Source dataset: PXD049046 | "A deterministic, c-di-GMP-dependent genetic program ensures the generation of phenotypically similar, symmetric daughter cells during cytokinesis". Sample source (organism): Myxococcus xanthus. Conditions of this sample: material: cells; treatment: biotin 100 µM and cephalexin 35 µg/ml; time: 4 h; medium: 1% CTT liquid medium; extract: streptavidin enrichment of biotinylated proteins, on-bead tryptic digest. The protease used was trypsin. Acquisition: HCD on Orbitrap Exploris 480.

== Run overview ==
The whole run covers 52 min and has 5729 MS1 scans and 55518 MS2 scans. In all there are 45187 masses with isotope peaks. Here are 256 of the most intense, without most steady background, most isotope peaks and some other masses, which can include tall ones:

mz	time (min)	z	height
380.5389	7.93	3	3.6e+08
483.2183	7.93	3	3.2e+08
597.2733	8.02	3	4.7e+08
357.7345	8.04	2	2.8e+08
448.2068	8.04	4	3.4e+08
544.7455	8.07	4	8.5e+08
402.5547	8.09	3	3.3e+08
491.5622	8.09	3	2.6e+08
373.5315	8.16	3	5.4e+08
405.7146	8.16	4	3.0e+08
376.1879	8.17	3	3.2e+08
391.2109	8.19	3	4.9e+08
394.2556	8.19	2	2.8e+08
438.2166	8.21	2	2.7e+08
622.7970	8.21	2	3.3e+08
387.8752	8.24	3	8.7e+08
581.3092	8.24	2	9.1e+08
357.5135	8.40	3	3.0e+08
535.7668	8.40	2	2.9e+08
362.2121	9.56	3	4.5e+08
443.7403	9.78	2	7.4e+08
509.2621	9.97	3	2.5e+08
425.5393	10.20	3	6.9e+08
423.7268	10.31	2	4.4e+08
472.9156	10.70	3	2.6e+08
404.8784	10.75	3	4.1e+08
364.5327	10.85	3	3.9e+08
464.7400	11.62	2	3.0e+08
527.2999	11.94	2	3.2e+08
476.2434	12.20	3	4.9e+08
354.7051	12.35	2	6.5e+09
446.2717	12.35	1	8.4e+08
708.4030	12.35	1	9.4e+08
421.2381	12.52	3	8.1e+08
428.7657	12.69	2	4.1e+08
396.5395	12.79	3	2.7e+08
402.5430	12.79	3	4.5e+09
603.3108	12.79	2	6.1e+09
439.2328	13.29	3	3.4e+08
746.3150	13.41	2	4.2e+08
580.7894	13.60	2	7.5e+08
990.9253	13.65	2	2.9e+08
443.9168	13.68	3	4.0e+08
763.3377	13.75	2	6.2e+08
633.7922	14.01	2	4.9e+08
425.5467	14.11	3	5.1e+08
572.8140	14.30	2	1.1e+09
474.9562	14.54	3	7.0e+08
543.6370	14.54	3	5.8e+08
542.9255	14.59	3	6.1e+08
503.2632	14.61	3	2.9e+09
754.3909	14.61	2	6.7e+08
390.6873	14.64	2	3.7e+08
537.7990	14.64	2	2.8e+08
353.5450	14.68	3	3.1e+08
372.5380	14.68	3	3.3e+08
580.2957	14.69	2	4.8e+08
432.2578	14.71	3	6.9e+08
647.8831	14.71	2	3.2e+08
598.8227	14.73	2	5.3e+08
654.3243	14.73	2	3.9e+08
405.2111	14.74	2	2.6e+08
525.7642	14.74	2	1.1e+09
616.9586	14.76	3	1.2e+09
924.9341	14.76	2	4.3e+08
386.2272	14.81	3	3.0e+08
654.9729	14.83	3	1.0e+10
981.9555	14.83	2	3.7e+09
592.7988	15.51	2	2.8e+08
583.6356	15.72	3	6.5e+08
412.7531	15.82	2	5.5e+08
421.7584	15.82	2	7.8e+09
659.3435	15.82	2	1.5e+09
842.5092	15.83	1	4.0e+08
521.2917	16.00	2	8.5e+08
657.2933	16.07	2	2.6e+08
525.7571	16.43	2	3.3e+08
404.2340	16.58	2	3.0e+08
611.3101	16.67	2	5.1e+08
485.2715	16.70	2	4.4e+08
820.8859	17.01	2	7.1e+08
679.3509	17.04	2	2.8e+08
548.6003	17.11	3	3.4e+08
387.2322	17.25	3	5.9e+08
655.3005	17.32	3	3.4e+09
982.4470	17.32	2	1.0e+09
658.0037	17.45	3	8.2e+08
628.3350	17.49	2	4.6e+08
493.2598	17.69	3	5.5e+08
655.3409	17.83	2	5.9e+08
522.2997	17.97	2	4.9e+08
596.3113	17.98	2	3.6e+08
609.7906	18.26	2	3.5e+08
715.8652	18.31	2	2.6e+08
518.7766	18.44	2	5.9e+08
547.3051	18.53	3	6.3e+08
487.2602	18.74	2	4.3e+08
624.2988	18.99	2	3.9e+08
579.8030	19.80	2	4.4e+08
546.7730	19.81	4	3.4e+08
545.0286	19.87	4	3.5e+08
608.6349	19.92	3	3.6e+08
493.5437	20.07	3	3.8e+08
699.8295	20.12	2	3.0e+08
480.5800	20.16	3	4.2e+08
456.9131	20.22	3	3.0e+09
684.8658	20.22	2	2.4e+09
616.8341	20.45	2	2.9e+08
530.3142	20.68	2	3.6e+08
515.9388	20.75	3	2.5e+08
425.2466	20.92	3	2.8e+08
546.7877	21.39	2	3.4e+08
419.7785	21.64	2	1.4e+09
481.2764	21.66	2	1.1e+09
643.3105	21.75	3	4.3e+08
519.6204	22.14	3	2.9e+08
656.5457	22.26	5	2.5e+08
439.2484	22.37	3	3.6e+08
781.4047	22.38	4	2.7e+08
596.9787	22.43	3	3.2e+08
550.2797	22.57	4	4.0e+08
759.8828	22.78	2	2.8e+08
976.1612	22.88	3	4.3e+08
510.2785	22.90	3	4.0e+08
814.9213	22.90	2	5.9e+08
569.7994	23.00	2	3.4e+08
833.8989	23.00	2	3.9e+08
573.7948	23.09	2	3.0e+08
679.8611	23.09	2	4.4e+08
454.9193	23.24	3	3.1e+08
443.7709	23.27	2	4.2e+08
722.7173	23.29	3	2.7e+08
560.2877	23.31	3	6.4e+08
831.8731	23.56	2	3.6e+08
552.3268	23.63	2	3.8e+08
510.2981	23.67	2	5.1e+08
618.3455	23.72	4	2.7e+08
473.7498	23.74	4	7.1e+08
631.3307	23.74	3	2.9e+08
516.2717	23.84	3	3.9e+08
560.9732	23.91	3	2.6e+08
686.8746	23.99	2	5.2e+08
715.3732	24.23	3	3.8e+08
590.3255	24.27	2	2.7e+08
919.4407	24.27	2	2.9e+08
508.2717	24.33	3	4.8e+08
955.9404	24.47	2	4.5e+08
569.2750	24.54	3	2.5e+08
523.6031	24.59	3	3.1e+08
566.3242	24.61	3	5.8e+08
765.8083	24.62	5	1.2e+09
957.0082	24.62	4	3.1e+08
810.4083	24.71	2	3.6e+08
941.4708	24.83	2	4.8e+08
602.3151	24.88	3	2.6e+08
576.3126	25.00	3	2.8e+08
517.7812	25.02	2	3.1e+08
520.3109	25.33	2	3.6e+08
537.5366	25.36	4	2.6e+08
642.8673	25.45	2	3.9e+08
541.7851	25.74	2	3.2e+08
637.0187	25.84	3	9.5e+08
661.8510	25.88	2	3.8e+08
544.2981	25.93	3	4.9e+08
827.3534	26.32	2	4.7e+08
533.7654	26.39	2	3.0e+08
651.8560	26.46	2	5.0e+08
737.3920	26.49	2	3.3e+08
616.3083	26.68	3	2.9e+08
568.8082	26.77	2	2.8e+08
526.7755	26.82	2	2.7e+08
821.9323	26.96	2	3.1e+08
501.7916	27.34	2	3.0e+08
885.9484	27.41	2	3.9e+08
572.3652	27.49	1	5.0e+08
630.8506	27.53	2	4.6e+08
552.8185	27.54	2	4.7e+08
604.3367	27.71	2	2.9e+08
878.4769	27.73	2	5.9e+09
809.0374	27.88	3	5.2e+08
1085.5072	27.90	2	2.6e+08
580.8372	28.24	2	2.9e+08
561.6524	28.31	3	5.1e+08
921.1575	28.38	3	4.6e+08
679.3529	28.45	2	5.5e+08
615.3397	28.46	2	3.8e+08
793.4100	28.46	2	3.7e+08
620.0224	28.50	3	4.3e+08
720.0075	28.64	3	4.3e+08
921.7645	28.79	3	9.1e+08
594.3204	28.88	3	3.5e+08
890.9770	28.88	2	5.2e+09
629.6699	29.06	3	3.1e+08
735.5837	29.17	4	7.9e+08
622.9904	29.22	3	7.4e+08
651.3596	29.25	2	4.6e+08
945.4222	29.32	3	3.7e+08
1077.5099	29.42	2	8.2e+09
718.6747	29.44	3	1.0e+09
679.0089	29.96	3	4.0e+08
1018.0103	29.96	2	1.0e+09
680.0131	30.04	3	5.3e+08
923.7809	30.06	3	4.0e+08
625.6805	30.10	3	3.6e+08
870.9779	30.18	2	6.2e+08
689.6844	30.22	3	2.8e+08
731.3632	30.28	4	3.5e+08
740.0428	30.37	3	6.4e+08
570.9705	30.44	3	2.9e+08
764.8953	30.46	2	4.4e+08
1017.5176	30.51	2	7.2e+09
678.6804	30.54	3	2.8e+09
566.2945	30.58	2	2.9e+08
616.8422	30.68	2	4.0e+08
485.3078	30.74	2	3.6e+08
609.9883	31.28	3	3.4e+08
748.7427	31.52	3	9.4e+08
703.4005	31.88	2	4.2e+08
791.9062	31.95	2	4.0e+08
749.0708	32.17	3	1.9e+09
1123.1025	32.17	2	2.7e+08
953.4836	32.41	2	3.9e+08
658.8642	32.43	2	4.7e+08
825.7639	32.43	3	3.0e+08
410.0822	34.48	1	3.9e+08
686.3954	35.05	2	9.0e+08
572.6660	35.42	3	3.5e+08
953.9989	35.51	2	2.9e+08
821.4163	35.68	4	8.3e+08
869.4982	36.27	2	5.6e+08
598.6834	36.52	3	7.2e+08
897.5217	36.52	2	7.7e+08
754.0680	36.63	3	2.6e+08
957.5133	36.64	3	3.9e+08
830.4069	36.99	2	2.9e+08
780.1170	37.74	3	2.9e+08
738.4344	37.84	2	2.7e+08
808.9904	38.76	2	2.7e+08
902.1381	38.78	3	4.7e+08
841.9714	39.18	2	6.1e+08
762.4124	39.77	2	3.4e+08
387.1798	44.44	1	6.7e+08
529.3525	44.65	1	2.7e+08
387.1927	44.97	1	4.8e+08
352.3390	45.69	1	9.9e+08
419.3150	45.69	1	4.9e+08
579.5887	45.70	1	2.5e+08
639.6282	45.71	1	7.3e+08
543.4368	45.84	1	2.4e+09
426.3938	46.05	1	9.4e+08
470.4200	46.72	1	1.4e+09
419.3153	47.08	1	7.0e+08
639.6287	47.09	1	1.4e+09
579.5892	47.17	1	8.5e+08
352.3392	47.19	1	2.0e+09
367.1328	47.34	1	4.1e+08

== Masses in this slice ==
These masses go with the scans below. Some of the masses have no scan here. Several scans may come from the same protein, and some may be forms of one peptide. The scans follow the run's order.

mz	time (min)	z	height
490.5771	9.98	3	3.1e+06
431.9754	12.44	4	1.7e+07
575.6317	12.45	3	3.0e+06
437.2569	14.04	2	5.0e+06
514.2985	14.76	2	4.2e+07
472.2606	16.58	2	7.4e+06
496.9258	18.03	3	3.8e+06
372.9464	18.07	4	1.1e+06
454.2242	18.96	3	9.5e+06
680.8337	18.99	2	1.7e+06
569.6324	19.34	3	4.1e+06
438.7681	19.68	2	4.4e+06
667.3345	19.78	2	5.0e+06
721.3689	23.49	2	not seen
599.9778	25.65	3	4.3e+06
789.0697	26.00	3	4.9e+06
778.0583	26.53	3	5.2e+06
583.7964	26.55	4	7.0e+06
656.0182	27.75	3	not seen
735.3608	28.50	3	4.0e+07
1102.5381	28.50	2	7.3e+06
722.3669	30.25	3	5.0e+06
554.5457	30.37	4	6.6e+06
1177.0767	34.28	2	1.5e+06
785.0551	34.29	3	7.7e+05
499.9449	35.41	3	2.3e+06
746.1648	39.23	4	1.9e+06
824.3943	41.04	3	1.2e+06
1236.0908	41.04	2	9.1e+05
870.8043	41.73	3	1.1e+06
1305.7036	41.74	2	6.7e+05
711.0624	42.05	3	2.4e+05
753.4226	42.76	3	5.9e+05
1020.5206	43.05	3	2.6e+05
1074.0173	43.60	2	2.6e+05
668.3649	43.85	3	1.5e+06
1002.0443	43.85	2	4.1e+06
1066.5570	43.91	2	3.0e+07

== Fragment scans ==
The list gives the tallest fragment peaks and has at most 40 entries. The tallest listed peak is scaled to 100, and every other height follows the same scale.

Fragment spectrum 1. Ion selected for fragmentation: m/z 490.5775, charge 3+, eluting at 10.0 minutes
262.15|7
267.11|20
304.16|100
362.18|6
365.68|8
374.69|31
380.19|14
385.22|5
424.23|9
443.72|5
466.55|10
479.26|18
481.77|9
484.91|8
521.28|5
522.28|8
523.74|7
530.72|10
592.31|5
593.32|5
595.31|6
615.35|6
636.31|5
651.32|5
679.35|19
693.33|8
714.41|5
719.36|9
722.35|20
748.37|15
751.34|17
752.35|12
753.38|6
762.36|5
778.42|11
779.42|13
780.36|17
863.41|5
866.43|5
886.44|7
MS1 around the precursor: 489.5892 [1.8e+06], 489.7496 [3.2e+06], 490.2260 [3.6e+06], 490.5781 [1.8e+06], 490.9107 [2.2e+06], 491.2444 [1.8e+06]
Assignment: HELVQDPEHHTK, confident
Protein: DNA gyrase subunit B (gyrB, Q1DFM8)
Ions assigned:
| m/z | ion |
|---|---|
| 385.22 | y3 |
| 522.28 | y4 |
| 651.32 | y5 |
| 748.37 | y6 |
| 374.69 | y6 2+ |
| 863.41 | y7 |
| 267.11 | b2 |
| 380.19 | b3 |
| 479.26 | b4 |
| 304.16 | b5 2+ |
| 722.35 | b6 |
| 365.68 | y6-H2O 2+ |
| 362.18 | b3-H2O |
| 484.91 | parent-NH3 3+ |

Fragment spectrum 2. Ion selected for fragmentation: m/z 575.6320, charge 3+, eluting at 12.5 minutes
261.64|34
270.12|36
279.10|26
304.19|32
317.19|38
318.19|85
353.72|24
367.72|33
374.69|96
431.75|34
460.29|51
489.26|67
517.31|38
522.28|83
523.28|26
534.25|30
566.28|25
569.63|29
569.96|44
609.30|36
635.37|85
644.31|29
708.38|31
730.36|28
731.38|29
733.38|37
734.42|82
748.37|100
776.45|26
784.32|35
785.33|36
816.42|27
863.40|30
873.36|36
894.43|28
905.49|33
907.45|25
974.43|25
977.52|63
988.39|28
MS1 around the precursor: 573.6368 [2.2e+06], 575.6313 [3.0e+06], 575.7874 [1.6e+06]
Compared with scan 1, the neutral mass is about 255.16 Da heavier. The peaks in common include that scan's y6, y6 2+ and y7. Shifted by that mass, divided by the ion's charge: that scan's b2 to 522.28 (b4 here), b3 to 635.37 (b5 here), b4 to 734.42 (b6 here), b5 2+ to 431.75 (b7 2+ here), b6 to 977.52 (b8 here).
Assignment: VRHELVQDPEHHTK, probable
Protein: DNA gyrase subunit B (gyrB, Q1DFM8)
Ions assigned:
| m/z | ion |
|---|---|
| 748.37 | y6 |
| 374.69 | y6 2+ |
| 863.40 | y7 |
| 522.28 | b4 |
| 261.64 | b4 2+ |
| 635.37 | b5 |
| 318.19 | b5 2+ |
| 734.42 | b6 |
| 367.72 | b6 2+ |
| 431.75 | b7 2+ |
| 977.52 | b8 |
| 489.26 | b8 2+ |
| 730.36 | y6-H2O |
| 974.43 | y8-NH3 |
| 569.63 | parent-H2O 3+ |
| 569.96 | parent-NH3 3+ |

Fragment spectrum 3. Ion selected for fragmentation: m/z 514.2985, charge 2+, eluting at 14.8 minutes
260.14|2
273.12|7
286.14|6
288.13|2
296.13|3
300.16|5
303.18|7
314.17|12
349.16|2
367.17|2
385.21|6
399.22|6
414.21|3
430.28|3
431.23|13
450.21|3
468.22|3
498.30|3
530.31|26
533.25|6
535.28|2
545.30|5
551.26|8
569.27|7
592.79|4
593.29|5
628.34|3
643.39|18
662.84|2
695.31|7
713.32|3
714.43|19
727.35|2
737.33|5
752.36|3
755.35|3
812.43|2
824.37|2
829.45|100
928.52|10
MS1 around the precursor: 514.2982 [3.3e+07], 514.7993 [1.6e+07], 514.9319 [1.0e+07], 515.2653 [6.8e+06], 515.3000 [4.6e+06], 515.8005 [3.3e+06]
Assignment: VVDALVQGAR, confident
Protein: DNA gyrase subunit B (gyrB, Q1DFM8)
Ions assigned:
| m/z | ion |
|---|---|
| 303.18 | y3 |
| 431.23 | y4 |
| 530.31 | y5 |
| 643.39 | y6 |
| 714.43 | y7 |
| 829.45 | y8 |
| 928.52 | y9 |
| 314.17 | b3 |
| 385.21 | b4 |
| 498.30 | b5 |
| 414.21 | y4-NH3 |
| 812.43 | y8-NH3 |
| 286.14 | internal-VDA |
| 300.16 | internal-DAL |
| 399.22 | internal-VDAL |

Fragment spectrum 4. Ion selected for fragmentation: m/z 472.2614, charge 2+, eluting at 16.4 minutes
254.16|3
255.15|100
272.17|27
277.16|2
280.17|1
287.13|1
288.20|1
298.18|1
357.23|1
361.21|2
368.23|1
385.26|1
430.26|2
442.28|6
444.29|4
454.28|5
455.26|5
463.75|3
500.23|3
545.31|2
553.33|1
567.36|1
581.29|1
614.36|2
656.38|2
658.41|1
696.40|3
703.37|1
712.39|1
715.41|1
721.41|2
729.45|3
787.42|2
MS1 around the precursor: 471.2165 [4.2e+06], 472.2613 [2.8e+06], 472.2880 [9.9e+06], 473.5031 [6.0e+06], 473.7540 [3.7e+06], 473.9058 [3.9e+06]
Assignment: RMPDVLGR, probable
Protein: DNA gyrase subunit B (gyrB, Q1DFM8)
Ions assigned:
| m/z | ion |
|---|---|
| 444.29 | y4 |
| 656.38 | y6 |
| 787.42 | y7 |
| 500.23 | b4 |
| 712.39 | b6 |
| 581.29 | b5-H2O |
| 463.75 | parent-NH3 2+ |
Probably co-isolated: SRLPLEPAHIQR (3+, m/z 472.94): b3 357.23, b4 454.28, y4 553.33, y6 721.41

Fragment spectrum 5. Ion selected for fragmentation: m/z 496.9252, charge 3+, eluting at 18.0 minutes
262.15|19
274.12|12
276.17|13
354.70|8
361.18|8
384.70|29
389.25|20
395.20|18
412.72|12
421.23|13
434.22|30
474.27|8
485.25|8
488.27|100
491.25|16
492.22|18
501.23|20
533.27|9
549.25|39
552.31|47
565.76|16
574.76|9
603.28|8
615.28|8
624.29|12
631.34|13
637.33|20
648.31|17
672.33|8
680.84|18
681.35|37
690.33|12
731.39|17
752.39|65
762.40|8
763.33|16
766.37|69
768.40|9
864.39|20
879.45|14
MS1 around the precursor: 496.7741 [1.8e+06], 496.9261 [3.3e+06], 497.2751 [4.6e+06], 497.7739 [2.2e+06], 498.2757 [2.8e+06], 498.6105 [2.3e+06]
Assignment: KLVFHTDVN[Deamidated]GAMR, confident
Protein: DNA gyrase subunit B (gyrB, Q1DFM8)
Ions assigned:
| m/z | ion |
|---|---|
| 434.22 | y4 |
| 549.25 | y5 |
| 648.31 | y6 |
| 763.33 | y7 |
| 864.39 | y8 |
| 501.23 | y9 2+ |
| 574.76 | y10 2+ |
| 624.29 | y11 2+ |
| 680.84 | y12 2+ |
| 421.23 | b7 2+ |
| 492.22 | y9-H2O 2+ |
| 565.76 | y10-H2O 2+ |
| 615.28 | y11-H2O 2+ |
| 672.33 | y12-NH3 2+ |
| 412.72 | b7-NH3 2+ |
| 491.25 | parent-NH3 3+ |
| 485.25 | internal-VFHT |

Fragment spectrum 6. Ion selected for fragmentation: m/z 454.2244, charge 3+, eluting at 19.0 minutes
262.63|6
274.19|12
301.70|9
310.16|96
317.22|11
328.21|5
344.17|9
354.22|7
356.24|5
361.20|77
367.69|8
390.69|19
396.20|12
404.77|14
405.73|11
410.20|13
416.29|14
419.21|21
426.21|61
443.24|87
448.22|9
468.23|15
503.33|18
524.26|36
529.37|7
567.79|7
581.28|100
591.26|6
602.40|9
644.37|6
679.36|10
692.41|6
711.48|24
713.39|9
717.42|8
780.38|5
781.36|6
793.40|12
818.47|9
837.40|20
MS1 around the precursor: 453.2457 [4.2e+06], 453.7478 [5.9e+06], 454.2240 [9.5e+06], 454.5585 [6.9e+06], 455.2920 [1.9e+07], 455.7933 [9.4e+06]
Assignment: RGPDK[Biotin]GYWR, probable
Protein: Uncharacterized protein (BHS09_29950, A0AAE6G802)
Ions assigned:
| m/z | ion |
|---|---|
| 361.20 | y2 |
| 524.26 | y3 |
| 262.63 | y3 2+ |
| 581.28 | y4 |
| 468.23 | y5 2+ |
| 426.21 | b4 |
| 780.38 | b5 |
| 390.69 | b5 2+ |
| 837.40 | b6 |
| 419.21 | b6 2+ |
| 344.17 | y2-NH3 |
| 410.20 | b6-H2O 2+ |
| 448.22 | parent-H2O 3+ |

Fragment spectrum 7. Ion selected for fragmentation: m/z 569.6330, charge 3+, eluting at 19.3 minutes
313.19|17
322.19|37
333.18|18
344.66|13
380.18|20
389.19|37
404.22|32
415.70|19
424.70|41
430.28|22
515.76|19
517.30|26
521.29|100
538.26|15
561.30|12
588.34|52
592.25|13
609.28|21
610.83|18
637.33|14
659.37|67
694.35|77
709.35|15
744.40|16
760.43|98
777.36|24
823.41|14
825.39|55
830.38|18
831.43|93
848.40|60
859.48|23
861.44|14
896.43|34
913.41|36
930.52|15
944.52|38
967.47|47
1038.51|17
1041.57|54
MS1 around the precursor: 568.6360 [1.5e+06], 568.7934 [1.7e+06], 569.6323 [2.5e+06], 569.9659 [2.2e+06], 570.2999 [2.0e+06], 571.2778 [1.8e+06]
Assignment: QQHGGTPAAVTAALAEGK, confident
Protein: Uncharacterized protein (MXAN_3767, Q1D5X4)
Ions assigned:
| m/z | ion |
|---|---|
| 333.18 | y3 |
| 404.22 | y4 |
| 517.30 | y5 |
| 588.34 | y6 |
| 659.37 | y7 |
| 760.43 | y8 |
| 859.48 | y9 |
| 930.52 | y10 |
| 609.28 | b6 |
| 777.36 | b8 |
| 389.19 | b8 2+ |
| 848.40 | b9 |
| 424.70 | b9 2+ |
| 592.25 | b6-NH3 |
| 344.66 | b7-H2O 2+ |
| 380.18 | b8-H2O 2+ |
| 830.38 | b9-H2O |
| 415.70 | b9-H2O 2+ |
| 515.76 | b11-H2O 2+ |

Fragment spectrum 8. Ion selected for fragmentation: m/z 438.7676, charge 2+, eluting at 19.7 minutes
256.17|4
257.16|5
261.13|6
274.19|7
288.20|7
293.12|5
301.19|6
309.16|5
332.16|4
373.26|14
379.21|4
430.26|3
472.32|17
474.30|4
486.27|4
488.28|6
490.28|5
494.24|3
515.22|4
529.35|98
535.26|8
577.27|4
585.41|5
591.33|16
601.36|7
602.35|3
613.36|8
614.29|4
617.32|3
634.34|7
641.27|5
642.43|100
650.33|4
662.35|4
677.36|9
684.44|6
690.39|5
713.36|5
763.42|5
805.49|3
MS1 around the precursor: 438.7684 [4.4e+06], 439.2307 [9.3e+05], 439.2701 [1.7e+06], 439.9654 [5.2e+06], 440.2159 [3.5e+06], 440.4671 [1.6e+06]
Assignment: AYLGVVVR, confident
Protein: Helicase HerA central domain-containing protein (MXAN_4539, Q1D3R6)
Ions assigned:
| m/z | ion |
|---|---|
| 274.19 | y2 |
| 373.26 | y3 |
| 472.32 | y4 |
| 529.35 | y5 |
| 642.43 | y6 |
| 805.49 | y7 |
| 257.16 | y2-NH3 |
| 486.27 | b5-H2O |
| 430.26 | parent-NH3 2+ |
| 256.17 | internal-GVV |

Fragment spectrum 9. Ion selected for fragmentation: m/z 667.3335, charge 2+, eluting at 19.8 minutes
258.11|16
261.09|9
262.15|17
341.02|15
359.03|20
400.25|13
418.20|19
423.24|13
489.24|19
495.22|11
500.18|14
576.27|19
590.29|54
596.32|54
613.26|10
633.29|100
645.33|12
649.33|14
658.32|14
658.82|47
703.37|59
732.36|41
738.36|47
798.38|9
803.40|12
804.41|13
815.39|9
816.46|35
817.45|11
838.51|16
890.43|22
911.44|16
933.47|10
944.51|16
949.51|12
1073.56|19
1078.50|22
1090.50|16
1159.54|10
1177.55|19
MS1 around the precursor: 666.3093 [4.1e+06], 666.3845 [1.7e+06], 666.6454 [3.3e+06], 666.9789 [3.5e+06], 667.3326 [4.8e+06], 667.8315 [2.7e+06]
Assignment: RVPQDWETFR, confident
Protein: Uncharacterized protein (BHS09_29950, A0AAE6G802)
Ions assigned:
| m/z | ion |
|---|---|
| 423.24 | y3 |
| 738.36 | y5 |
| 1078.50 | y8 |
| 596.32 | b5 |
| 911.44 | b7 |
| 658.82 | parent-NH3 2+ |
Probably co-isolated: EMEQLLTAGEGR (2+, m/z 667.32): b2 261.09, y4 418.20, y6 590.29, y7 703.37, y8 816.46, y9 944.51, y10 1073.56, b11 1159.54

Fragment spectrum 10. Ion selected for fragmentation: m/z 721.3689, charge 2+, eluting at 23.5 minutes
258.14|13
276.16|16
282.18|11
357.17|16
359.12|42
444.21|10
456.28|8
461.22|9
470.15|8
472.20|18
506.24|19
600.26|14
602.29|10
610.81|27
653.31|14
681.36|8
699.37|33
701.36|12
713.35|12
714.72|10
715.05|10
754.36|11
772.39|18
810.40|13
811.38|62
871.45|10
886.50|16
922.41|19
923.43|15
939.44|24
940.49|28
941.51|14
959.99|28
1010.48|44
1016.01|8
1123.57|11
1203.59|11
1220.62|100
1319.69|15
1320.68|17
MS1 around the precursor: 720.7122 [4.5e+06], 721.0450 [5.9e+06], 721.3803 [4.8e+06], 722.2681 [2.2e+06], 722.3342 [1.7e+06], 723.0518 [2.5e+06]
Assignment: none found
Some peaks fit a peptide that may have been co-isolated: LQDQDIKVPLAQGTFTEEK (3+, m/z 720.71): y2 276.16, y4 506.24, b5 600.26, y5 653.31, b6 713.35, y6 754.36, y7 811.38, y8 939.44, y9 1010.48, y10 1123.57, y11 1220.62, y12 1319.69

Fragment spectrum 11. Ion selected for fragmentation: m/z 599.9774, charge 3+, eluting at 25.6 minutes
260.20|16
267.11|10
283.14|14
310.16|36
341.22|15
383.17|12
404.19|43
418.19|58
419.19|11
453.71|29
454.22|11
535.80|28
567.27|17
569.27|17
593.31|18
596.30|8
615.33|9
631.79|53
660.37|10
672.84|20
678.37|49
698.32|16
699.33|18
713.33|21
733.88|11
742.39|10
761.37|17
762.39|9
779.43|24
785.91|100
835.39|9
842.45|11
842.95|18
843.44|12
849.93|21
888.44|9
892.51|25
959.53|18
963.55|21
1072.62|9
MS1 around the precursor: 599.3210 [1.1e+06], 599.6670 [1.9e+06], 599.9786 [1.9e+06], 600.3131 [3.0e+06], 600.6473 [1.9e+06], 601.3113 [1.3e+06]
Assignment: VK[Biotin]DEHALNEYLLK, probable
Protein: DNA gyrase subunit B (gyrB, Q1DFM8)
Ions assigned:
| m/z | ion |
|---|---|
| 260.20 | y2 |
| 779.43 | y6 |
| 892.51 | y7 |
| 963.55 | y8 |
| 615.33 | y10 2+ |
| 672.84 | y11 2+ |
| 849.93 | y12 2+ |
| 569.27 | b3 |
| 698.32 | b4 |
| 418.19 | b5 2+ |
| 453.71 | b6 2+ |
| 567.27 | b8 2+ |
| 631.79 | b9 2+ |
| 713.33 | b10 2+ |

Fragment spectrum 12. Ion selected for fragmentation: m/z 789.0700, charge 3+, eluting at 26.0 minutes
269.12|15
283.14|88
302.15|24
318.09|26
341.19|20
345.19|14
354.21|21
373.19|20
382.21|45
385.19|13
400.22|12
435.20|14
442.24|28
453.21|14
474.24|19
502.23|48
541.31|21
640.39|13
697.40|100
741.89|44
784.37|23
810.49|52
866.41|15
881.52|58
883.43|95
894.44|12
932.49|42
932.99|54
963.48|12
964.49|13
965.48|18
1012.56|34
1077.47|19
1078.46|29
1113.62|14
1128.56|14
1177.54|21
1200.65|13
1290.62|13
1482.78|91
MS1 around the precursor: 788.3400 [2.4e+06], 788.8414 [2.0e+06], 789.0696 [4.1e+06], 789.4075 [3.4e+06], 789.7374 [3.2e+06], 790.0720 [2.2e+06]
Assignment: GPFAEPNAVPANSTMAIGVVTHGK, confident
Protein: Helicase HerA central domain-containing protein (MXAN_4539, Q1D3R6)
Ions assigned:
| m/z | ion |
|---|---|
| 341.19 | y3 |
| 442.24 | y4 |
| 541.31 | y5 |
| 640.39 | y6 |
| 697.40 | y7 |
| 810.49 | y8 |
| 881.52 | y9 |
| 1012.56 | y10 |
| 1113.62 | y11 |
| 1200.65 | y12 |
| 1482.78 | y15 |
| 741.89 | y15 2+ |
| 932.49 | y19 2+ |
| 302.15 | b3 |
| 373.19 | b4 |
| 502.23 | b5 |
| 784.37 | b8 |
| 883.43 | b9 |
| 866.41 | b9-NH3 |
| 345.19 | a4 |
| 474.24 | a5 |
| 283.14 | internal-PNA |
| 382.21 | internal-PNAV |
| 932.99 | y19 2+ M+1 |

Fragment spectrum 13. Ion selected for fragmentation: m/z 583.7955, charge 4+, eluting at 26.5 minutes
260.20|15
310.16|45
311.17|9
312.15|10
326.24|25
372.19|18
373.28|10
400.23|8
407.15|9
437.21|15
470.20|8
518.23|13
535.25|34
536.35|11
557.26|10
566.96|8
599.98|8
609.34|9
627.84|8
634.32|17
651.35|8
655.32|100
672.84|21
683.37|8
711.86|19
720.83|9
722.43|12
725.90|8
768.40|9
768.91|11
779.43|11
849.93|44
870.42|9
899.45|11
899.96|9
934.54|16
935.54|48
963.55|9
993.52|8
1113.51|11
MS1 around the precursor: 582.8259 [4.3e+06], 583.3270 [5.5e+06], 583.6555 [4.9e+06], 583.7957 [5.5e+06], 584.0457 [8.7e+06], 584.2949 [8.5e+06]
Against scan 11, the neutral mass is about 534.24 Da heavier. The peaks in common include scan 11's y2, y6, y8, y11 2+ and y12 2+. Moved by the same mass, divided by the ion's charge: scan 11's b6 2+ to 720.83 (b10 2+ here).
Assignment: KDQYVK[Biotin]DEHALNEYLLK, probable
Protein: DNA gyrase subunit B (gyrB, Q1DFM8)
Ions assigned:
| m/z | ion |
|---|---|
| 260.20 | y2 |
| 373.28 | y3 |
| 536.35 | y4 |
| 779.43 | y6 |
| 963.55 | y8 |
| 672.84 | y11 2+ |
| 849.93 | y12 2+ |
| 566.96 | y12 3+ |
| 599.98 | y13 3+ |
| 372.19 | b3 |
| 535.25 | b4 |
| 634.32 | b5 |
| 720.83 | b10 2+ |
| 518.23 | b4-NH3 |

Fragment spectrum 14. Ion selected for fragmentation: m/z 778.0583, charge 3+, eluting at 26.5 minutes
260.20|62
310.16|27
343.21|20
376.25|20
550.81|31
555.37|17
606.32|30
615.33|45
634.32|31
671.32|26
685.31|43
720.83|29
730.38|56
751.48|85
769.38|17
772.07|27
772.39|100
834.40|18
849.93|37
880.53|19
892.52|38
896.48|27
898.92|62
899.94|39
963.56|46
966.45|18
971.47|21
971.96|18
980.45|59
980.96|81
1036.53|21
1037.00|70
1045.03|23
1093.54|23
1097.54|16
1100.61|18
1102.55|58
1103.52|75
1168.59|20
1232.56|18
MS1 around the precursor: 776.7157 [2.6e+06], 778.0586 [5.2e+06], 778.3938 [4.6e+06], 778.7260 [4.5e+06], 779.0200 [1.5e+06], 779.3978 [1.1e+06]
The same neutral mass as scan 13, at another charge and at about the same time. Shared peaks include scan 13's b5, b10 2+, y2, y8 and y12 2+.
Assignment: KDQYVK[Biotin]DEHALNEYLLK, probable
Protein: DNA gyrase subunit B (gyrB, Q1DFM8)
Ions assigned:
| m/z | ion |
|---|---|
| 260.20 | y2 |
| 892.52 | y7 |
| 963.56 | y8 |
| 1100.61 | y9 |
| 550.81 | y9 2+ |
| 615.33 | y10 2+ |
| 849.93 | y12 2+ |
| 1045.03 | y15 2+ |
| 1102.55 | y16 2+ |
| 634.32 | b5 |
| 1103.52 | b7 |
| 1232.56 | b8 |
| 685.31 | b9 2+ |
| 720.83 | b10 2+ |
| 834.40 | b12 2+ |
| 898.92 | b13 2+ |
| 980.45 | b14 2+ |
| 1037.00 | b15 2+ |
| 1093.54 | b16 2+ |
| 606.32 | y10-H2O 2+ |
| 971.47 | b6-NH3 |
| 772.07 | parent-H2O 3+ |
| 772.39 | parent-NH3 3+ |

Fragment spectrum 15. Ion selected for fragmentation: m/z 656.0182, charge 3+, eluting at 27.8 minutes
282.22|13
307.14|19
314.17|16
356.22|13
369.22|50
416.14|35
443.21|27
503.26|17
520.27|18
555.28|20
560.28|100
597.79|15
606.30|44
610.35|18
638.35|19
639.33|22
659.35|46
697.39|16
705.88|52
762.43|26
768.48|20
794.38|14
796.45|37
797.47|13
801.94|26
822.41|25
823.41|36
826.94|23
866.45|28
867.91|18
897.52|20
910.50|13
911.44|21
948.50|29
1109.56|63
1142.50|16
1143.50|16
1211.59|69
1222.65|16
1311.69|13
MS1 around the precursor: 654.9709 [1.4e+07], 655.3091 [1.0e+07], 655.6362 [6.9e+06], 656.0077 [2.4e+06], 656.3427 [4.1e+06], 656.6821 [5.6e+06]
Assignment: AEIEIVGEEVEGTLKPPR, probable
Protein: Helicase HerA central domain-containing protein (MXAN_4539, Q1D3R6)
Ions assigned:
| m/z | ion |
|---|---|
| 369.22 | y3 |
| 768.48 | y7 |
| 897.52 | y8 |
| 1311.69 | y12 |
| 705.88 | y13 2+ |
| 762.43 | y14 2+ |
| 826.94 | y15 2+ |
| 314.17 | b3 |
| 443.21 | b4 |
| 823.41 | b8-H2O |
| 356.22 | internal-IEI |
Probably co-isolated: NAHSATTWSGQYVGGAEAR (3+, m/z 654.97): y5 503.26, y6 560.28, y7 659.35, y8 822.41

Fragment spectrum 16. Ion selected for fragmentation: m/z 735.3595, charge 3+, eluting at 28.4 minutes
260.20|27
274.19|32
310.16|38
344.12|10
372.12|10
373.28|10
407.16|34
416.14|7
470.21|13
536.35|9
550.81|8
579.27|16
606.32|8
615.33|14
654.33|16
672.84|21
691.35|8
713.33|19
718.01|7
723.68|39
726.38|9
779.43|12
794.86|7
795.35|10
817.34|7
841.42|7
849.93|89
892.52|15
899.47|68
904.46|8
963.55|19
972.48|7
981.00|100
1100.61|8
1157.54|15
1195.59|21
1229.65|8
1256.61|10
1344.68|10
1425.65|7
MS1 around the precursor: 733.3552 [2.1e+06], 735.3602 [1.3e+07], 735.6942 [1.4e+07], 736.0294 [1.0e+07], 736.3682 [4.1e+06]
Against scan 13, the neutral mass is about 128.10 Da lighter. Shared peaks include that scan's y2, y3, y4, y6, y8, y11 2+ and y12 2+. Moved by the same mass: scan 13's b4 to 407.16 (b3 here).
Assignment: DQYVK[Biotin]DEHALNEYLLK, probable
Protein: DNA gyrase subunit B (gyrB, Q1DFM8)
Ions assigned:
| m/z | ion |
|---|---|
| 260.20 | y2 |
| 373.28 | y3 |
| 536.35 | y4 |
| 779.43 | y6 |
| 892.52 | y7 |
| 963.55 | y8 |
| 1100.61 | y9 |
| 550.81 | y9 2+ |
| 1229.65 | y10 |
| 615.33 | y10 2+ |
| 1344.68 | y11 |
| 672.84 | y11 2+ |
| 849.93 | y12 2+ |
| 899.47 | y13 2+ |
| 981.00 | y14 2+ |
| 654.33 | y14 3+ |
| 407.16 | b3 |
| 1425.65 | b10 |
| 713.33 | b10 2+ |
| 606.32 | y10-H2O 2+ |
| 841.42 | y12-NH3 2+ |
| 972.48 | y14-NH3 2+ |
| 470.21 | internal-K[Biotin]D |

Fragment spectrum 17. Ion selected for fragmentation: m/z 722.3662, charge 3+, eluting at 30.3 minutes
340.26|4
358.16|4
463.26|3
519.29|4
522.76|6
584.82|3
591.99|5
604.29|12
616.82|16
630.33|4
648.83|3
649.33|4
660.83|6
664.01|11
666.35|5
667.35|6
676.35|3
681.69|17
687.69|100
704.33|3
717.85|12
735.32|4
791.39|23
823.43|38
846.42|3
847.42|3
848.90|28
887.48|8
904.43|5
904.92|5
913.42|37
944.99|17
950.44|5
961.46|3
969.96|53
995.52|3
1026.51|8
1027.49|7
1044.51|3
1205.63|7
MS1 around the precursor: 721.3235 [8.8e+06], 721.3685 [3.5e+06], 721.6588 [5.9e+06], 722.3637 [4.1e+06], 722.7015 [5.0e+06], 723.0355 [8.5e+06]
Assignment: LLLEDFNIYPQTEEERR, confident
Protein: Helicase HerA central domain-containing protein (MXAN_4539, Q1D3R6)
Ions assigned:
| m/z | ion |
|---|---|
| 1044.51 | y8 |
| 522.76 | y8 2+ |
| 604.29 | y9 2+ |
| 660.83 | y10 2+ |
| 717.85 | y11 2+ |
| 791.39 | y12 2+ |
| 848.90 | y13 2+ |
| 913.42 | y14 2+ |
| 969.96 | y15 2+ |
| 1026.51 | y16 2+ |
| 340.26 | b3 |
| 1027.49 | y8-NH3 |
| 904.43 | y14-H2O 2+ |
| 904.92 | y14-NH3 2+ |
| 961.46 | y15-NH3 2+ |
| 358.16 | internal-LED |

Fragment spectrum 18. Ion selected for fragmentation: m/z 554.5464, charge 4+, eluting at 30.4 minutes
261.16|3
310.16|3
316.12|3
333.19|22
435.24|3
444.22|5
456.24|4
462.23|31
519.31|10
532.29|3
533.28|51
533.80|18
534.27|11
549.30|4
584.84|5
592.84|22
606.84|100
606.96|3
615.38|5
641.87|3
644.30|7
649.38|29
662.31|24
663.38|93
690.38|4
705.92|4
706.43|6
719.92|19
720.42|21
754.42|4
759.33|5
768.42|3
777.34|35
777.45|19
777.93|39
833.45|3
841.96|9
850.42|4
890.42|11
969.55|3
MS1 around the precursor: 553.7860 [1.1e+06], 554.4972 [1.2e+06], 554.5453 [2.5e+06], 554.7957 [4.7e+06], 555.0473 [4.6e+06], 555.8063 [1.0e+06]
Assignment: FRPRPQSPVFLLDEAESAR, probable
Protein: Helicase HerA central domain-containing protein (MXAN_4539, Q1D3R6)
Ions assigned:
| m/z | ion |
|---|---|
| 333.19 | y3 |
| 462.23 | y4 |
| 662.31 | y6 |
| 777.34 | y7 |
| 890.42 | y8 |
| 435.24 | b7 2+ |
| 606.84 | b10 2+ |
| 663.38 | b11 2+ |
| 719.92 | b12 2+ |
| 841.96 | b14 2+ |
| 444.22 | y4-H2O |
| 644.30 | y6-H2O |
| 759.33 | y7-H2O |
| 768.42 | b13-H2O 2+ |
| 261.16 | internal-FL |
| 316.12 | internal-DEA |
| 720.42 | b12 2+ M+1 |

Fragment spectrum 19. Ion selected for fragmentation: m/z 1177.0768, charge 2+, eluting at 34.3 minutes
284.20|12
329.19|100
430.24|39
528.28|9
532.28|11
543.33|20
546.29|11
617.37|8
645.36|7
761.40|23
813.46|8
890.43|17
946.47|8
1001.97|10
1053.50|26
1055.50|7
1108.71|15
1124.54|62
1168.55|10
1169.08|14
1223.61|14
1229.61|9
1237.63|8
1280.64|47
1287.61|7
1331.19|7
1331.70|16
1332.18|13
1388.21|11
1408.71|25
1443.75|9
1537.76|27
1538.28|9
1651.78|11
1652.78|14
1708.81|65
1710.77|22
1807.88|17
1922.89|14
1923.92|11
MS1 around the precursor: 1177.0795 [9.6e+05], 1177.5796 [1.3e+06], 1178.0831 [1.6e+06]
Assignment: LGIFDVGNEQGVAYESMLTPGR, confident
Protein: Helicase HerA central domain-containing protein (MXAN_4539, Q1D3R6)
Ions assigned:
| m/z | ion |
|---|---|
| 329.19 | y3 |
| 430.24 | y4 |
| 543.33 | y5 |
| 761.40 | y7 |
| 890.43 | y8 |
| 1053.50 | y9 |
| 1124.54 | y10 |
| 1223.61 | y11 |
| 1280.64 | y12 |
| 1408.71 | y13 |
| 1537.76 | y14 |
| 1651.78 | y15 |
| 1708.81 | y16 |
| 1807.88 | y17 |
| 1922.89 | y18 |
| 284.20 | b3 |
| 546.29 | b5 |
| 645.36 | b6 |
| 1229.61 | b12 |
| 1923.92 | b18 |
| 528.28 | b5-H2O |
| 1055.50 | b10-H2O |
| 617.37 | a6 |
| 1168.55 | parent-NH3 2+ |
| 1652.78 | y15 M+1 |

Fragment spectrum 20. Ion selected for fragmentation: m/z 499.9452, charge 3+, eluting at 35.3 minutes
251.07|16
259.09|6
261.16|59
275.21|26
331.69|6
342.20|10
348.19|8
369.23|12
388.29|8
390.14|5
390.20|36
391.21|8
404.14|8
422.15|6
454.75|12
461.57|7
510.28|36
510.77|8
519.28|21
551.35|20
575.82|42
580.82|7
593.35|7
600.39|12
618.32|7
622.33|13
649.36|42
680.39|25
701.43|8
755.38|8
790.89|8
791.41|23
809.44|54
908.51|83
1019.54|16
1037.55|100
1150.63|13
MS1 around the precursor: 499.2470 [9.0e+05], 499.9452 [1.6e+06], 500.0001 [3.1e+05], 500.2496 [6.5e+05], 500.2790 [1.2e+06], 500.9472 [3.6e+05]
Assignment: SLFLEVEEYIKK, confident
Protein: Uncharacterized protein (BHS09_29950, A0AAE6G802)
Ions assigned:
| m/z | ion |
|---|---|
| 275.21 | y2 |
| 388.29 | y3 |
| 551.35 | y4 |
| 680.39 | y5 |
| 809.44 | y6 |
| 908.51 | y7 |
| 454.75 | y7 2+ |
| 1037.55 | y8 |
| 519.28 | y8 2+ |
| 1150.63 | y9 |
| 575.82 | y9 2+ |
| 649.36 | y10 2+ |
| 348.19 | b3 |
| 331.69 | y5-H2O 2+ |
| 1019.54 | y8-H2O |
| 510.28 | y8-H2O 2+ |
| 510.77 | y8-NH3 2+ |
| 259.09 | internal-EE |
| 261.16 | internal-LF |
| 342.20 | internal-LEV |
| 390.20 | internal-FLE |
| 404.14 | internal-EEY-H2O |
| 422.15 | internal-EEY |

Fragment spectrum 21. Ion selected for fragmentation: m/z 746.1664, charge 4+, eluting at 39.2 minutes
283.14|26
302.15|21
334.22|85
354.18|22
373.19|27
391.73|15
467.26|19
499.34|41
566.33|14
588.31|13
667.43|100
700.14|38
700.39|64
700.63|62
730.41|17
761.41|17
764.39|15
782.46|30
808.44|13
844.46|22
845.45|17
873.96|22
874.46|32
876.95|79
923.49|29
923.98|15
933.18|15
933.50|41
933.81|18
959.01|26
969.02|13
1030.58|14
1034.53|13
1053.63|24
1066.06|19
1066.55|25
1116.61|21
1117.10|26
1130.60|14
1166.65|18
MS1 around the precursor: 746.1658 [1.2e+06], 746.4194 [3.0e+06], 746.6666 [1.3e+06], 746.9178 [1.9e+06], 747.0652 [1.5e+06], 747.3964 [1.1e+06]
Assignment: LAPGQALVSFSNFTRPLMVAVDPAPVKR, possible
Protein: Helicase HerA central domain-containing protein (MXAN_4539, Q1D3R6), if the peptide is right
Ions assigned:
| m/z | ion |
|---|---|
| 499.34 | y4 |
| 667.43 | y6 |
| 334.22 | y6 2+ |
| 782.46 | y7 |
| 391.73 | y7 2+ |
| 1116.61 | y20 2+ |
| 933.18 | y26 3+ |
| 700.14 | y26 4+ |
| 467.26 | b5 |
| 283.14 | internal-PGQ |
| 302.15 | internal-MVA |
| 354.18 | internal-APGQ |
| 566.33 | internal-PGQALV |

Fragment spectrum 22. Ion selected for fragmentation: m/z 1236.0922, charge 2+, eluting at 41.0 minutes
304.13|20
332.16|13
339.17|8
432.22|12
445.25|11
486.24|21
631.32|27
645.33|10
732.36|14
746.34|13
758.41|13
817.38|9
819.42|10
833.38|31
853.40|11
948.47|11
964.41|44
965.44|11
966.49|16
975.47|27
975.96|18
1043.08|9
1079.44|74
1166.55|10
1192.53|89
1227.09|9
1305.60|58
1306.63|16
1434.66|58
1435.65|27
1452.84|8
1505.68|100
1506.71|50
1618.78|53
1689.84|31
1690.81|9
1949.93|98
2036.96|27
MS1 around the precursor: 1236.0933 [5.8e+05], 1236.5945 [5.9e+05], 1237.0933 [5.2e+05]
Assignment: FSSLSPYALAEILDMSDAQQER, confident
Protein: Helicase HerA central domain-containing protein (MXAN_4539, Q1D3R6)
Ions assigned:
| m/z | ion |
|---|---|
| 432.22 | y3 |
| 631.32 | y5 |
| 746.34 | y6 |
| 833.38 | y7 |
| 964.41 | y8 |
| 1079.44 | y9 |
| 1192.53 | y10 |
| 1305.60 | y11 |
| 1434.66 | y12 |
| 1505.68 | y13 |
| 1618.78 | y14 |
| 1689.84 | y15 |
| 1949.93 | y17 |
| 975.47 | y17 2+ |
| 2036.96 | y18 |
| 853.40 | b8 |
| 966.49 | b9 |
| 1166.55 | b11 |
| 304.13 | b3-H2O |
| 948.47 | b9-H2O |
| 1227.09 | parent-H2O 2+ |
| 332.16 | internal-PYA |
| 445.25 | internal-PYAL |

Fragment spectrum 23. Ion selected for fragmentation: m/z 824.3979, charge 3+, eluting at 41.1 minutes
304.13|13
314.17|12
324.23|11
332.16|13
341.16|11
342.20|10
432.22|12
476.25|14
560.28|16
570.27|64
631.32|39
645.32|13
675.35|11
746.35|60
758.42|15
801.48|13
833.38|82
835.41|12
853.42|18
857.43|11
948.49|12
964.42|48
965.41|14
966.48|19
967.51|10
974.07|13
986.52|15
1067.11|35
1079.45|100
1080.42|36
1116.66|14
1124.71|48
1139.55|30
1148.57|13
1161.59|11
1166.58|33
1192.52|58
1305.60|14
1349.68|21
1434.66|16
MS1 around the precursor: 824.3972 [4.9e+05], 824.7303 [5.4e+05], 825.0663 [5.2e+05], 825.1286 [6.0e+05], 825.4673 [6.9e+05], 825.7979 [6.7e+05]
Same neutral mass as scan 22, at another charge and at about the same time. Shared peaks include that scan's y5, y6, y7, y8, y9, y10, y11 and y12.
Assignment: FSSLSPYALAEILDMSDAQQER, confident
Protein: Helicase HerA central domain-containing protein (MXAN_4539, Q1D3R6)
Ions assigned:
| m/z | ion |
|---|---|
| 432.22 | y3 |
| 560.28 | y4 |
| 631.32 | y5 |
| 746.35 | y6 |
| 833.38 | y7 |
| 964.42 | y8 |
| 1079.45 | y9 |
| 1192.52 | y10 |
| 1305.60 | y11 |
| 1434.66 | y12 |
| 853.42 | b8 |
| 966.48 | b9 |
| 1166.58 | b11 |
| 304.13 | b3-H2O |
| 835.41 | b8-H2O |
| 948.49 | b9-H2O |
| 1148.57 | b11-H2O |
| 314.17 | internal-LAE |
| 342.20 | internal-ILD |

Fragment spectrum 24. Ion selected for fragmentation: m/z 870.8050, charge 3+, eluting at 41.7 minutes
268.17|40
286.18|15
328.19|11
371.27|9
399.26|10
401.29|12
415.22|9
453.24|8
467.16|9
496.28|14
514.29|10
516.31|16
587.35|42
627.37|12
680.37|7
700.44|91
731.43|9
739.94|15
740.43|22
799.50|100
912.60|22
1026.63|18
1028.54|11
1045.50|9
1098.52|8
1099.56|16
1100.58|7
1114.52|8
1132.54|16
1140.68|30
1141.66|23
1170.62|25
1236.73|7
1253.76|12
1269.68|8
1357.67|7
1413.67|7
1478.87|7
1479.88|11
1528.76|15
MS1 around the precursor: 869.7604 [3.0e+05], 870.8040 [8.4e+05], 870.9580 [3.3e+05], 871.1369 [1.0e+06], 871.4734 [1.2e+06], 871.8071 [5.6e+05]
Assignment: VSVIDLSDTDSPQLNNLVIADILR, confident
Protein: Helicase HerA central domain-containing protein (MXAN_4539, Q1D3R6)
Ions assigned:
| m/z | ion |
|---|---|
| 401.29 | y3 |
| 516.31 | y4 |
| 587.35 | y5 |
| 700.44 | y6 |
| 799.50 | y7 |
| 912.60 | y8 |
| 1026.63 | y9 |
| 1140.68 | y10 |
| 1253.76 | y11 |
| 1478.87 | y13 |
| 739.94 | y13 2+ |
| 286.18 | b3 |
| 399.26 | b4 |
| 514.29 | b5 |
| 627.37 | b6 |
| 1045.50 | b10 |
| 1132.54 | b11 |
| 1357.67 | b13 |
| 1236.73 | y11-NH3 |
| 731.43 | y13-NH3 2+ |
| 268.17 | b3-H2O |
| 496.28 | b5-H2O |
| 1114.52 | b11-H2O |
| 371.27 | a4 |
| 415.22 | internal-SVID |
| 453.24 | internal-PQLN |
| 680.37 | internal-PQLNNL |
| 1479.88 | y13 M+1 |
Probably co-isolated: VIDGSVAADFTYEIIK (2+, m/z 870.95): b3 328.19, y10 1170.62, y11 1269.68, y14 1528.76

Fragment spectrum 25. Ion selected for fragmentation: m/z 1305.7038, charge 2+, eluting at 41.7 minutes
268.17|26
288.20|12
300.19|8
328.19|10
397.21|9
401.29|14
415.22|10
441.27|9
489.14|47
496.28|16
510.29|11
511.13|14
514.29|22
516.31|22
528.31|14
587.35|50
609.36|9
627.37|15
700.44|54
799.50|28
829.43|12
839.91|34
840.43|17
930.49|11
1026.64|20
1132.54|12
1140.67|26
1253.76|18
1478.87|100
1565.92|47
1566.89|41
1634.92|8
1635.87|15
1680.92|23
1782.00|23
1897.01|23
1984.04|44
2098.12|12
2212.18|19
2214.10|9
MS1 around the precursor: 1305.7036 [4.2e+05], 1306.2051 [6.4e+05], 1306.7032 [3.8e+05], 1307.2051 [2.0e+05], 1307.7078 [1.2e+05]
Same neutral mass as scan 24, in a different charge state and at about the same time. Recurring here: scan 24's y4, y5, y6, y7, y9, y10, y11 and y13.
Assignment: VSVIDLSDTDSPQLNNLVIADILR, confident
Protein: Helicase HerA central domain-containing protein (MXAN_4539, Q1D3R6)
Ions assigned:
| m/z | ion |
|---|---|
| 288.20 | y2 |
| 401.29 | y3 |
| 516.31 | y4 |
| 587.35 | y5 |
| 700.44 | y6 |
| 799.50 | y7 |
| 1026.64 | y9 |
| 1140.67 | y10 |
| 1253.76 | y11 |
| 1478.87 | y13 |
| 1565.92 | y14 |
| 1680.92 | y15 |
| 1782.00 | y16 |
| 1897.01 | y17 |
| 1984.04 | y18 |
| 2212.18 | y20 |
| 514.29 | b5 |
| 627.37 | b6 |
| 829.43 | b8 |
| 930.49 | b9 |
| 1132.54 | b11 |
| 268.17 | b3-H2O |
| 496.28 | b5-H2O |
| 609.36 | b6-H2O |
| 300.19 | internal-SVI |
| 328.19 | internal-VID |
| 415.22 | internal-SVID |
| 441.27 | internal-VIDL |

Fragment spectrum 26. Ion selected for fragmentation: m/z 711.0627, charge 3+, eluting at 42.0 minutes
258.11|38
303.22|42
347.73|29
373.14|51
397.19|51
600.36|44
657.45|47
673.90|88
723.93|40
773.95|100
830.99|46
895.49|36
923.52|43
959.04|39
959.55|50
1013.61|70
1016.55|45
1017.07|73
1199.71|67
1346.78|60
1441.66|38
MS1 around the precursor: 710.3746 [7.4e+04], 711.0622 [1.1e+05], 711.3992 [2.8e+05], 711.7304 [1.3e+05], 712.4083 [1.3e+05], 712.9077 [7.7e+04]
Assignment: VDAGEITVFSVQEVLAAVRK, probable
Protein: DNA gyrase subunit B (gyrB, Q1DFM8)
Ions assigned:
| m/z | ion |
|---|---|
| 303.22 | y2 |
| 657.45 | y6 |
| 1013.61 | y9 |
| 1199.71 | y11 |
| 600.36 | y11 2+ |
| 1346.78 | y12 |
| 673.90 | y12 2+ |
| 773.95 | y14 2+ |
| 923.52 | y17 2+ |
| 959.04 | y18 2+ |
| 1016.55 | y19 2+ |
| 258.11 | internal-QE |
| 373.14 | internal-DAGE |

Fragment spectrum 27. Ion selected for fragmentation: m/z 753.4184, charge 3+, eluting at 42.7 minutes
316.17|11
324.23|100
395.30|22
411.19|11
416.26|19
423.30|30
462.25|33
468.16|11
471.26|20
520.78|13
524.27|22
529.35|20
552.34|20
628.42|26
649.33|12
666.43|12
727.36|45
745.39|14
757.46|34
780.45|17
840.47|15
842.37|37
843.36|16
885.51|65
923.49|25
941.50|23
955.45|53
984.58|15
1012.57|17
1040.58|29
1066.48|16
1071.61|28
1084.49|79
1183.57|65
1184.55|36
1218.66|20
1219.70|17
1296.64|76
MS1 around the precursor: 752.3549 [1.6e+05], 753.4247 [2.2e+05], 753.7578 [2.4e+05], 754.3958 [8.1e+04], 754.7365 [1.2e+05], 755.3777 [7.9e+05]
Assignment: VRVDAGEITVFSVQEVLAAVR, confident
Protein: DNA gyrase subunit B (gyrB, Q1DFM8)
Ions assigned:
| m/z | ion |
|---|---|
| 416.26 | y4 |
| 529.35 | y5 |
| 628.42 | y6 |
| 757.46 | y7 |
| 885.51 | y8 |
| 984.58 | y9 |
| 1071.61 | y10 |
| 840.47 | b8 |
| 941.50 | b9 |
| 471.26 | b9 2+ |
| 1040.58 | b10 |
| 520.78 | b10 2+ |
| 923.49 | b9-H2O |
| 462.25 | b9-H2O 2+ |

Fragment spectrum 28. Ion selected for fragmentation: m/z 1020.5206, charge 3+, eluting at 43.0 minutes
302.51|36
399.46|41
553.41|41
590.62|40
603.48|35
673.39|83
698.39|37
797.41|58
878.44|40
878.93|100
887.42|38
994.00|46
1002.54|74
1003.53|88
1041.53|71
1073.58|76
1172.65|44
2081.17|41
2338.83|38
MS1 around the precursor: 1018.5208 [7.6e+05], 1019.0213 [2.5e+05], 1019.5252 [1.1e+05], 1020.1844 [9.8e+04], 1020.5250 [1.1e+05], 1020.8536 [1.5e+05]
Assignment: ANTENLERLPPEDLYMVASELGAAIVDK via the M+1 peak, possible
Protein: Uncharacterized protein (BHS09_29950, A0AAE6G802), if the peptide is right
Ions assigned:
| m/z | ion |
|---|---|
| 673.39 | y7 |
| 1002.54 | y10 |
| 1073.58 | y11 |
| 1172.65 | y12 |
| 1041.53 | b9 |
| 878.44 | b15 2+ |
| 878.93 | b15 2+ M+1 |

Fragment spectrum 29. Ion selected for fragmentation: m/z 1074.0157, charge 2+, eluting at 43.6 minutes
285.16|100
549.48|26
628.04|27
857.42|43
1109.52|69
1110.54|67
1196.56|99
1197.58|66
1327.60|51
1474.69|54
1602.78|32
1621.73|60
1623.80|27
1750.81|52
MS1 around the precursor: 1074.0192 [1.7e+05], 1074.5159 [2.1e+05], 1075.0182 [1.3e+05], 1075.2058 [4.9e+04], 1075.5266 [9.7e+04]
Assignment: ANVIQFFMSPDDELAFFR, probable
Protein: Uncharacterized protein (BHS09_29950, A0AAE6G802)
Ions assigned:
| m/z | ion |
|---|---|
| 1109.52 | y9 |
| 1196.56 | y10 |
| 1327.60 | y11 |
| 1474.69 | y12 |
| 1621.73 | y13 |
| 285.16 | b3 |

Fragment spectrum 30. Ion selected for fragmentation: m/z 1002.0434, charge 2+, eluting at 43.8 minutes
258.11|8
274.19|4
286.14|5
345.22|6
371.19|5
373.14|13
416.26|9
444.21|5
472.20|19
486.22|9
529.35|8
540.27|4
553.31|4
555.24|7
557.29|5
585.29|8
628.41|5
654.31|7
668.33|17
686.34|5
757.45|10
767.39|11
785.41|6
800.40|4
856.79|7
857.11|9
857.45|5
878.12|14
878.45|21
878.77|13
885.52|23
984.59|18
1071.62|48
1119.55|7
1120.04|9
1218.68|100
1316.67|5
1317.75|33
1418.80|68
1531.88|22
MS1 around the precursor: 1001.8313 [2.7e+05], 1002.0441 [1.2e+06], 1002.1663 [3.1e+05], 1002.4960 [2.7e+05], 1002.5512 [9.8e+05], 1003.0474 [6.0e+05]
Relative to scan 26, this peptide measures about 128.09 Da lighter. Shifted by that mass: that scan's y6 to 529.35 (y5 here), y9 to 885.52 (y8 here), y11 to 1071.62 (y10 here), y12 to 1218.68 (y11 here).
Assignment: VDAGEITVFSVQEVLAAVR, confident
Protein: DNA gyrase subunit B (gyrB, Q1DFM8)
Ions assigned:
| m/z | ion |
|---|---|
| 274.19 | y2 |
| 345.22 | y3 |
| 416.26 | y4 |
| 529.35 | y5 |
| 628.41 | y6 |
| 757.45 | y7 |
| 885.52 | y8 |
| 984.59 | y9 |
| 1071.62 | y10 |
| 1218.68 | y11 |
| 1317.75 | y12 |
| 1418.80 | y13 |
| 1531.88 | y14 |
| 286.14 | b3 |
| 472.20 | b5 |
| 585.29 | b6 |
| 686.34 | b7 |
| 785.41 | b8 |
| 668.33 | b7-H2O |
| 767.39 | b8-H2O |
| 444.21 | a5 |
| 557.29 | a6 |
| 258.11 | internal-QE |
| 371.19 | internal-AGEI |
| 373.14 | internal-DAGE |

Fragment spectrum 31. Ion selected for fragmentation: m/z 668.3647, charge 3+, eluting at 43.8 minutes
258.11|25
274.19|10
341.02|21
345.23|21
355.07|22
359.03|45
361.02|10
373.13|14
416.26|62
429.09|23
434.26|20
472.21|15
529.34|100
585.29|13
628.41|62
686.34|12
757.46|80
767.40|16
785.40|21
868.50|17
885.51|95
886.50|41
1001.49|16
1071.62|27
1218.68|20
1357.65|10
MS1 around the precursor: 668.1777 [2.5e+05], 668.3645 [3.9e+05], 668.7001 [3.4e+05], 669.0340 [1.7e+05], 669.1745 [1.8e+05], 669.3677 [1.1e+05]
Same neutral mass as scan 30, at another charge and at about the same time. The peaks in common include scan 30's y3, y4, y5, y6, y7, y8, y10 and y11.
Assignment: VDAGEITVFSVQEVLAAVR, confident
Protein: DNA gyrase subunit B (gyrB, Q1DFM8)
Ions assigned:
| m/z | ion |
|---|---|
| 274.19 | y2 |
| 345.23 | y3 |
| 416.26 | y4 |
| 529.34 | y5 |
| 628.41 | y6 |
| 757.46 | y7 |
| 885.51 | y8 |
| 1071.62 | y10 |
| 1218.68 | y11 |
| 472.21 | b5 |
| 585.29 | b6 |
| 686.34 | b7 |
| 785.40 | b8 |
| 868.50 | y8-NH3 |
| 434.26 | y8-H2O 2+ |
| 767.40 | b8-H2O |
| 1001.49 | b10-H2O |
| 258.11 | internal-QE |
| 373.13 | internal-DAGE |

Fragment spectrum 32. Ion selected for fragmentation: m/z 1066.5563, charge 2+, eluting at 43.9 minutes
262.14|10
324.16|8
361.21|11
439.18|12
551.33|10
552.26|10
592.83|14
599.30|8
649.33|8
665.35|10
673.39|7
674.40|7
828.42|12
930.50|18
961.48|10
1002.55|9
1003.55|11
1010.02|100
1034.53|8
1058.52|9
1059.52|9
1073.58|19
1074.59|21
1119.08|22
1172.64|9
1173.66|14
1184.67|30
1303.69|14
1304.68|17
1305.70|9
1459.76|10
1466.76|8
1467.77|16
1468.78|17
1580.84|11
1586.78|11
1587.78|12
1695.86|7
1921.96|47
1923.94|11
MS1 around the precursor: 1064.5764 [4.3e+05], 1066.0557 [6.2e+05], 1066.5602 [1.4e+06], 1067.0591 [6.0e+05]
Assignment: LPPEDLYMVASELGAAIVDK via the M+1 peak, confident
Protein: Uncharacterized protein (BHS09_29950, A0AAE6G802)
Ions assigned:
| m/z | ion |
|---|---|
| 262.14 | y2 |
| 361.21 | y3 |
| 673.39 | y7 |
| 1002.55 | y10 |
| 1073.58 | y11 |
| 1172.64 | y12 |
| 1303.69 | y13 |
| 1466.76 | y14 |
| 552.26 | b5 |
| 665.35 | b6 |
| 828.42 | b7 |
| 1058.52 | b9 |
| 1586.78 | b15 |
| 324.16 | internal-PPE |
| 439.18 | internal-PPED |
| 1003.55 | y10 M+1 |
| 1059.52 | b9 M+1 |
| 1074.59 | y11 M+1 |
| 1173.66 | y12 M+1 |
| 1467.77 | y14 M+1 |
| 1468.78 | y14 M+2 |
| 1587.78 | b15 M+1 |

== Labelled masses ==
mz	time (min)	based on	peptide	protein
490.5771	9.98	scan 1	HELVQDPEHHTK	gyrB
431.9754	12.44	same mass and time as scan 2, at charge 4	VRHELVQDPEHHTK	gyrB
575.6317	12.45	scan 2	VRHELVQDPEHHTK	gyrB
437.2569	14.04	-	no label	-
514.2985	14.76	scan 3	VVDALVQGAR	gyrB
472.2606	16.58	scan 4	RMPDVLGR	gyrB
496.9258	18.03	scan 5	KLVFHTDVN[Deamidated]GAMR	gyrB
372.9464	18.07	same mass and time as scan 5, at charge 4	KLVFHTDVN[Deamidated]GAMR	gyrB
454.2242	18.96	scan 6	RGPDK[Biotin]GYWR	Uncharacterized protein (A0AAE6G802)
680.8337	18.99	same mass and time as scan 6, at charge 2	RGPDK[Biotin]GYWR	Uncharacterized protein (A0AAE6G802)
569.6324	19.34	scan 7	QQHGGTPAAVTAALAEGK	Uncharacterized protein (Q1D5X4)
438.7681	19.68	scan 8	AYLGVVVR	Helicase HerA central domain-containing protein (Q1D3R6)
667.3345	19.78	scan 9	RVPQDWETFR	Uncharacterized protein (A0AAE6G802)
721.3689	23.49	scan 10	no label	-
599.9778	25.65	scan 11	VK[Biotin]DEHALNEYLLK	gyrB
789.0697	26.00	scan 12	GPFAEPNAVPANSTMAIGVVTHGK	Helicase HerA central domain-containing protein (Q1D3R6)
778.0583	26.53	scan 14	KDQYVK[Biotin]DEHALNEYLLK	gyrB
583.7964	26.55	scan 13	KDQYVK[Biotin]DEHALNEYLLK	gyrB
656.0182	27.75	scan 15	AEIEIVGEEVEGTLKPPR	Helicase HerA central domain-containing protein (Q1D3R6)
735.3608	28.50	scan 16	DQYVK[Biotin]DEHALNEYLLK	gyrB
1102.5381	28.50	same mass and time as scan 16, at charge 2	DQYVK[Biotin]DEHALNEYLLK	gyrB
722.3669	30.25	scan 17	LLLEDFNIYPQTEEERR	Helicase HerA central domain-containing protein (Q1D3R6)
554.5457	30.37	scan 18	FRPRPQSPVFLLDEAESAR	Helicase HerA central domain-containing protein (Q1D3R6)
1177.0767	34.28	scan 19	LGIFDVGNEQGVAYESMLTPGR	Helicase HerA central domain-containing protein (Q1D3R6)
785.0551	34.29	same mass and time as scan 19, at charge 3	LGIFDVGNEQGVAYESMLTPGR	Helicase HerA central domain-containing protein (Q1D3R6)
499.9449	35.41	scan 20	SLFLEVEEYIKK	Uncharacterized protein (A0AAE6G802)
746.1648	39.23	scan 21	LAPGQALVSFSNFTRPLMVAVDPAPVKR (uncertain)	Helicase HerA central domain-containing protein (Q1D3R6), if the peptide is right
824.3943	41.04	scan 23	FSSLSPYALAEILDMSDAQQER	Helicase HerA central domain-containing protein (Q1D3R6)
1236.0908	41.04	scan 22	FSSLSPYALAEILDMSDAQQER	Helicase HerA central domain-containing protein (Q1D3R6)
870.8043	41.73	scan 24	VSVIDLSDTDSPQLNNLVIADILR	Helicase HerA central domain-containing protein (Q1D3R6)
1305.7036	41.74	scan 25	VSVIDLSDTDSPQLNNLVIADILR	Helicase HerA central domain-containing protein (Q1D3R6)
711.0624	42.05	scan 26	VDAGEITVFSVQEVLAAVRK	gyrB
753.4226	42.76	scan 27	VRVDAGEITVFSVQEVLAAVR	gyrB
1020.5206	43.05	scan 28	ANTENLERLPPEDLYMVASELGAAIVDK via the M+1 peak (uncertain)	Uncharacterized protein (A0AAE6G802), if the peptide is right
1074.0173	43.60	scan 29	ANVIQFFMSPDDELAFFR	Uncharacterized protein (A0AAE6G802)
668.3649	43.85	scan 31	VDAGEITVFSVQEVLAAVR	gyrB
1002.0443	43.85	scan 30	VDAGEITVFSVQEVLAAVR	gyrB
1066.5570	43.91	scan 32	LPPEDLYMVASELGAAIVDK via the M+1 peak	Uncharacterized protein (A0AAE6G802)

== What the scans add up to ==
- Scans 1, 2, 3, 4, 5, 11, 13, 14, 16, 26, 27, 30 and 31: 11 peptides of DNA gyrase subunit B (gyrB, Q1DFM8). These scans cover residues 554-570, 615-624, 650-684 and 718-739 of its 815 residues.
- Scans 6, 9, 20, 29 and 32: 5 peptides of Uncharacterized protein (BHS09_29950, A0AAE6G802). These scans cover residues 26-43, 56-65, 74-93, 96-104 and 153-164 of its 204 residues. Scan 28 may belong here too.
- Scans 8, 12, 15, 17, 18, 19, 22, 23, 24 and 25: 8 peptides of Helicase HerA central domain-containing protein (MXAN_4539, Q1D3R6). These scans cover residues 193-224, 236-272, 398-419, 429-445 and 561-606 of its 753 residues. Scan 21 may belong here too.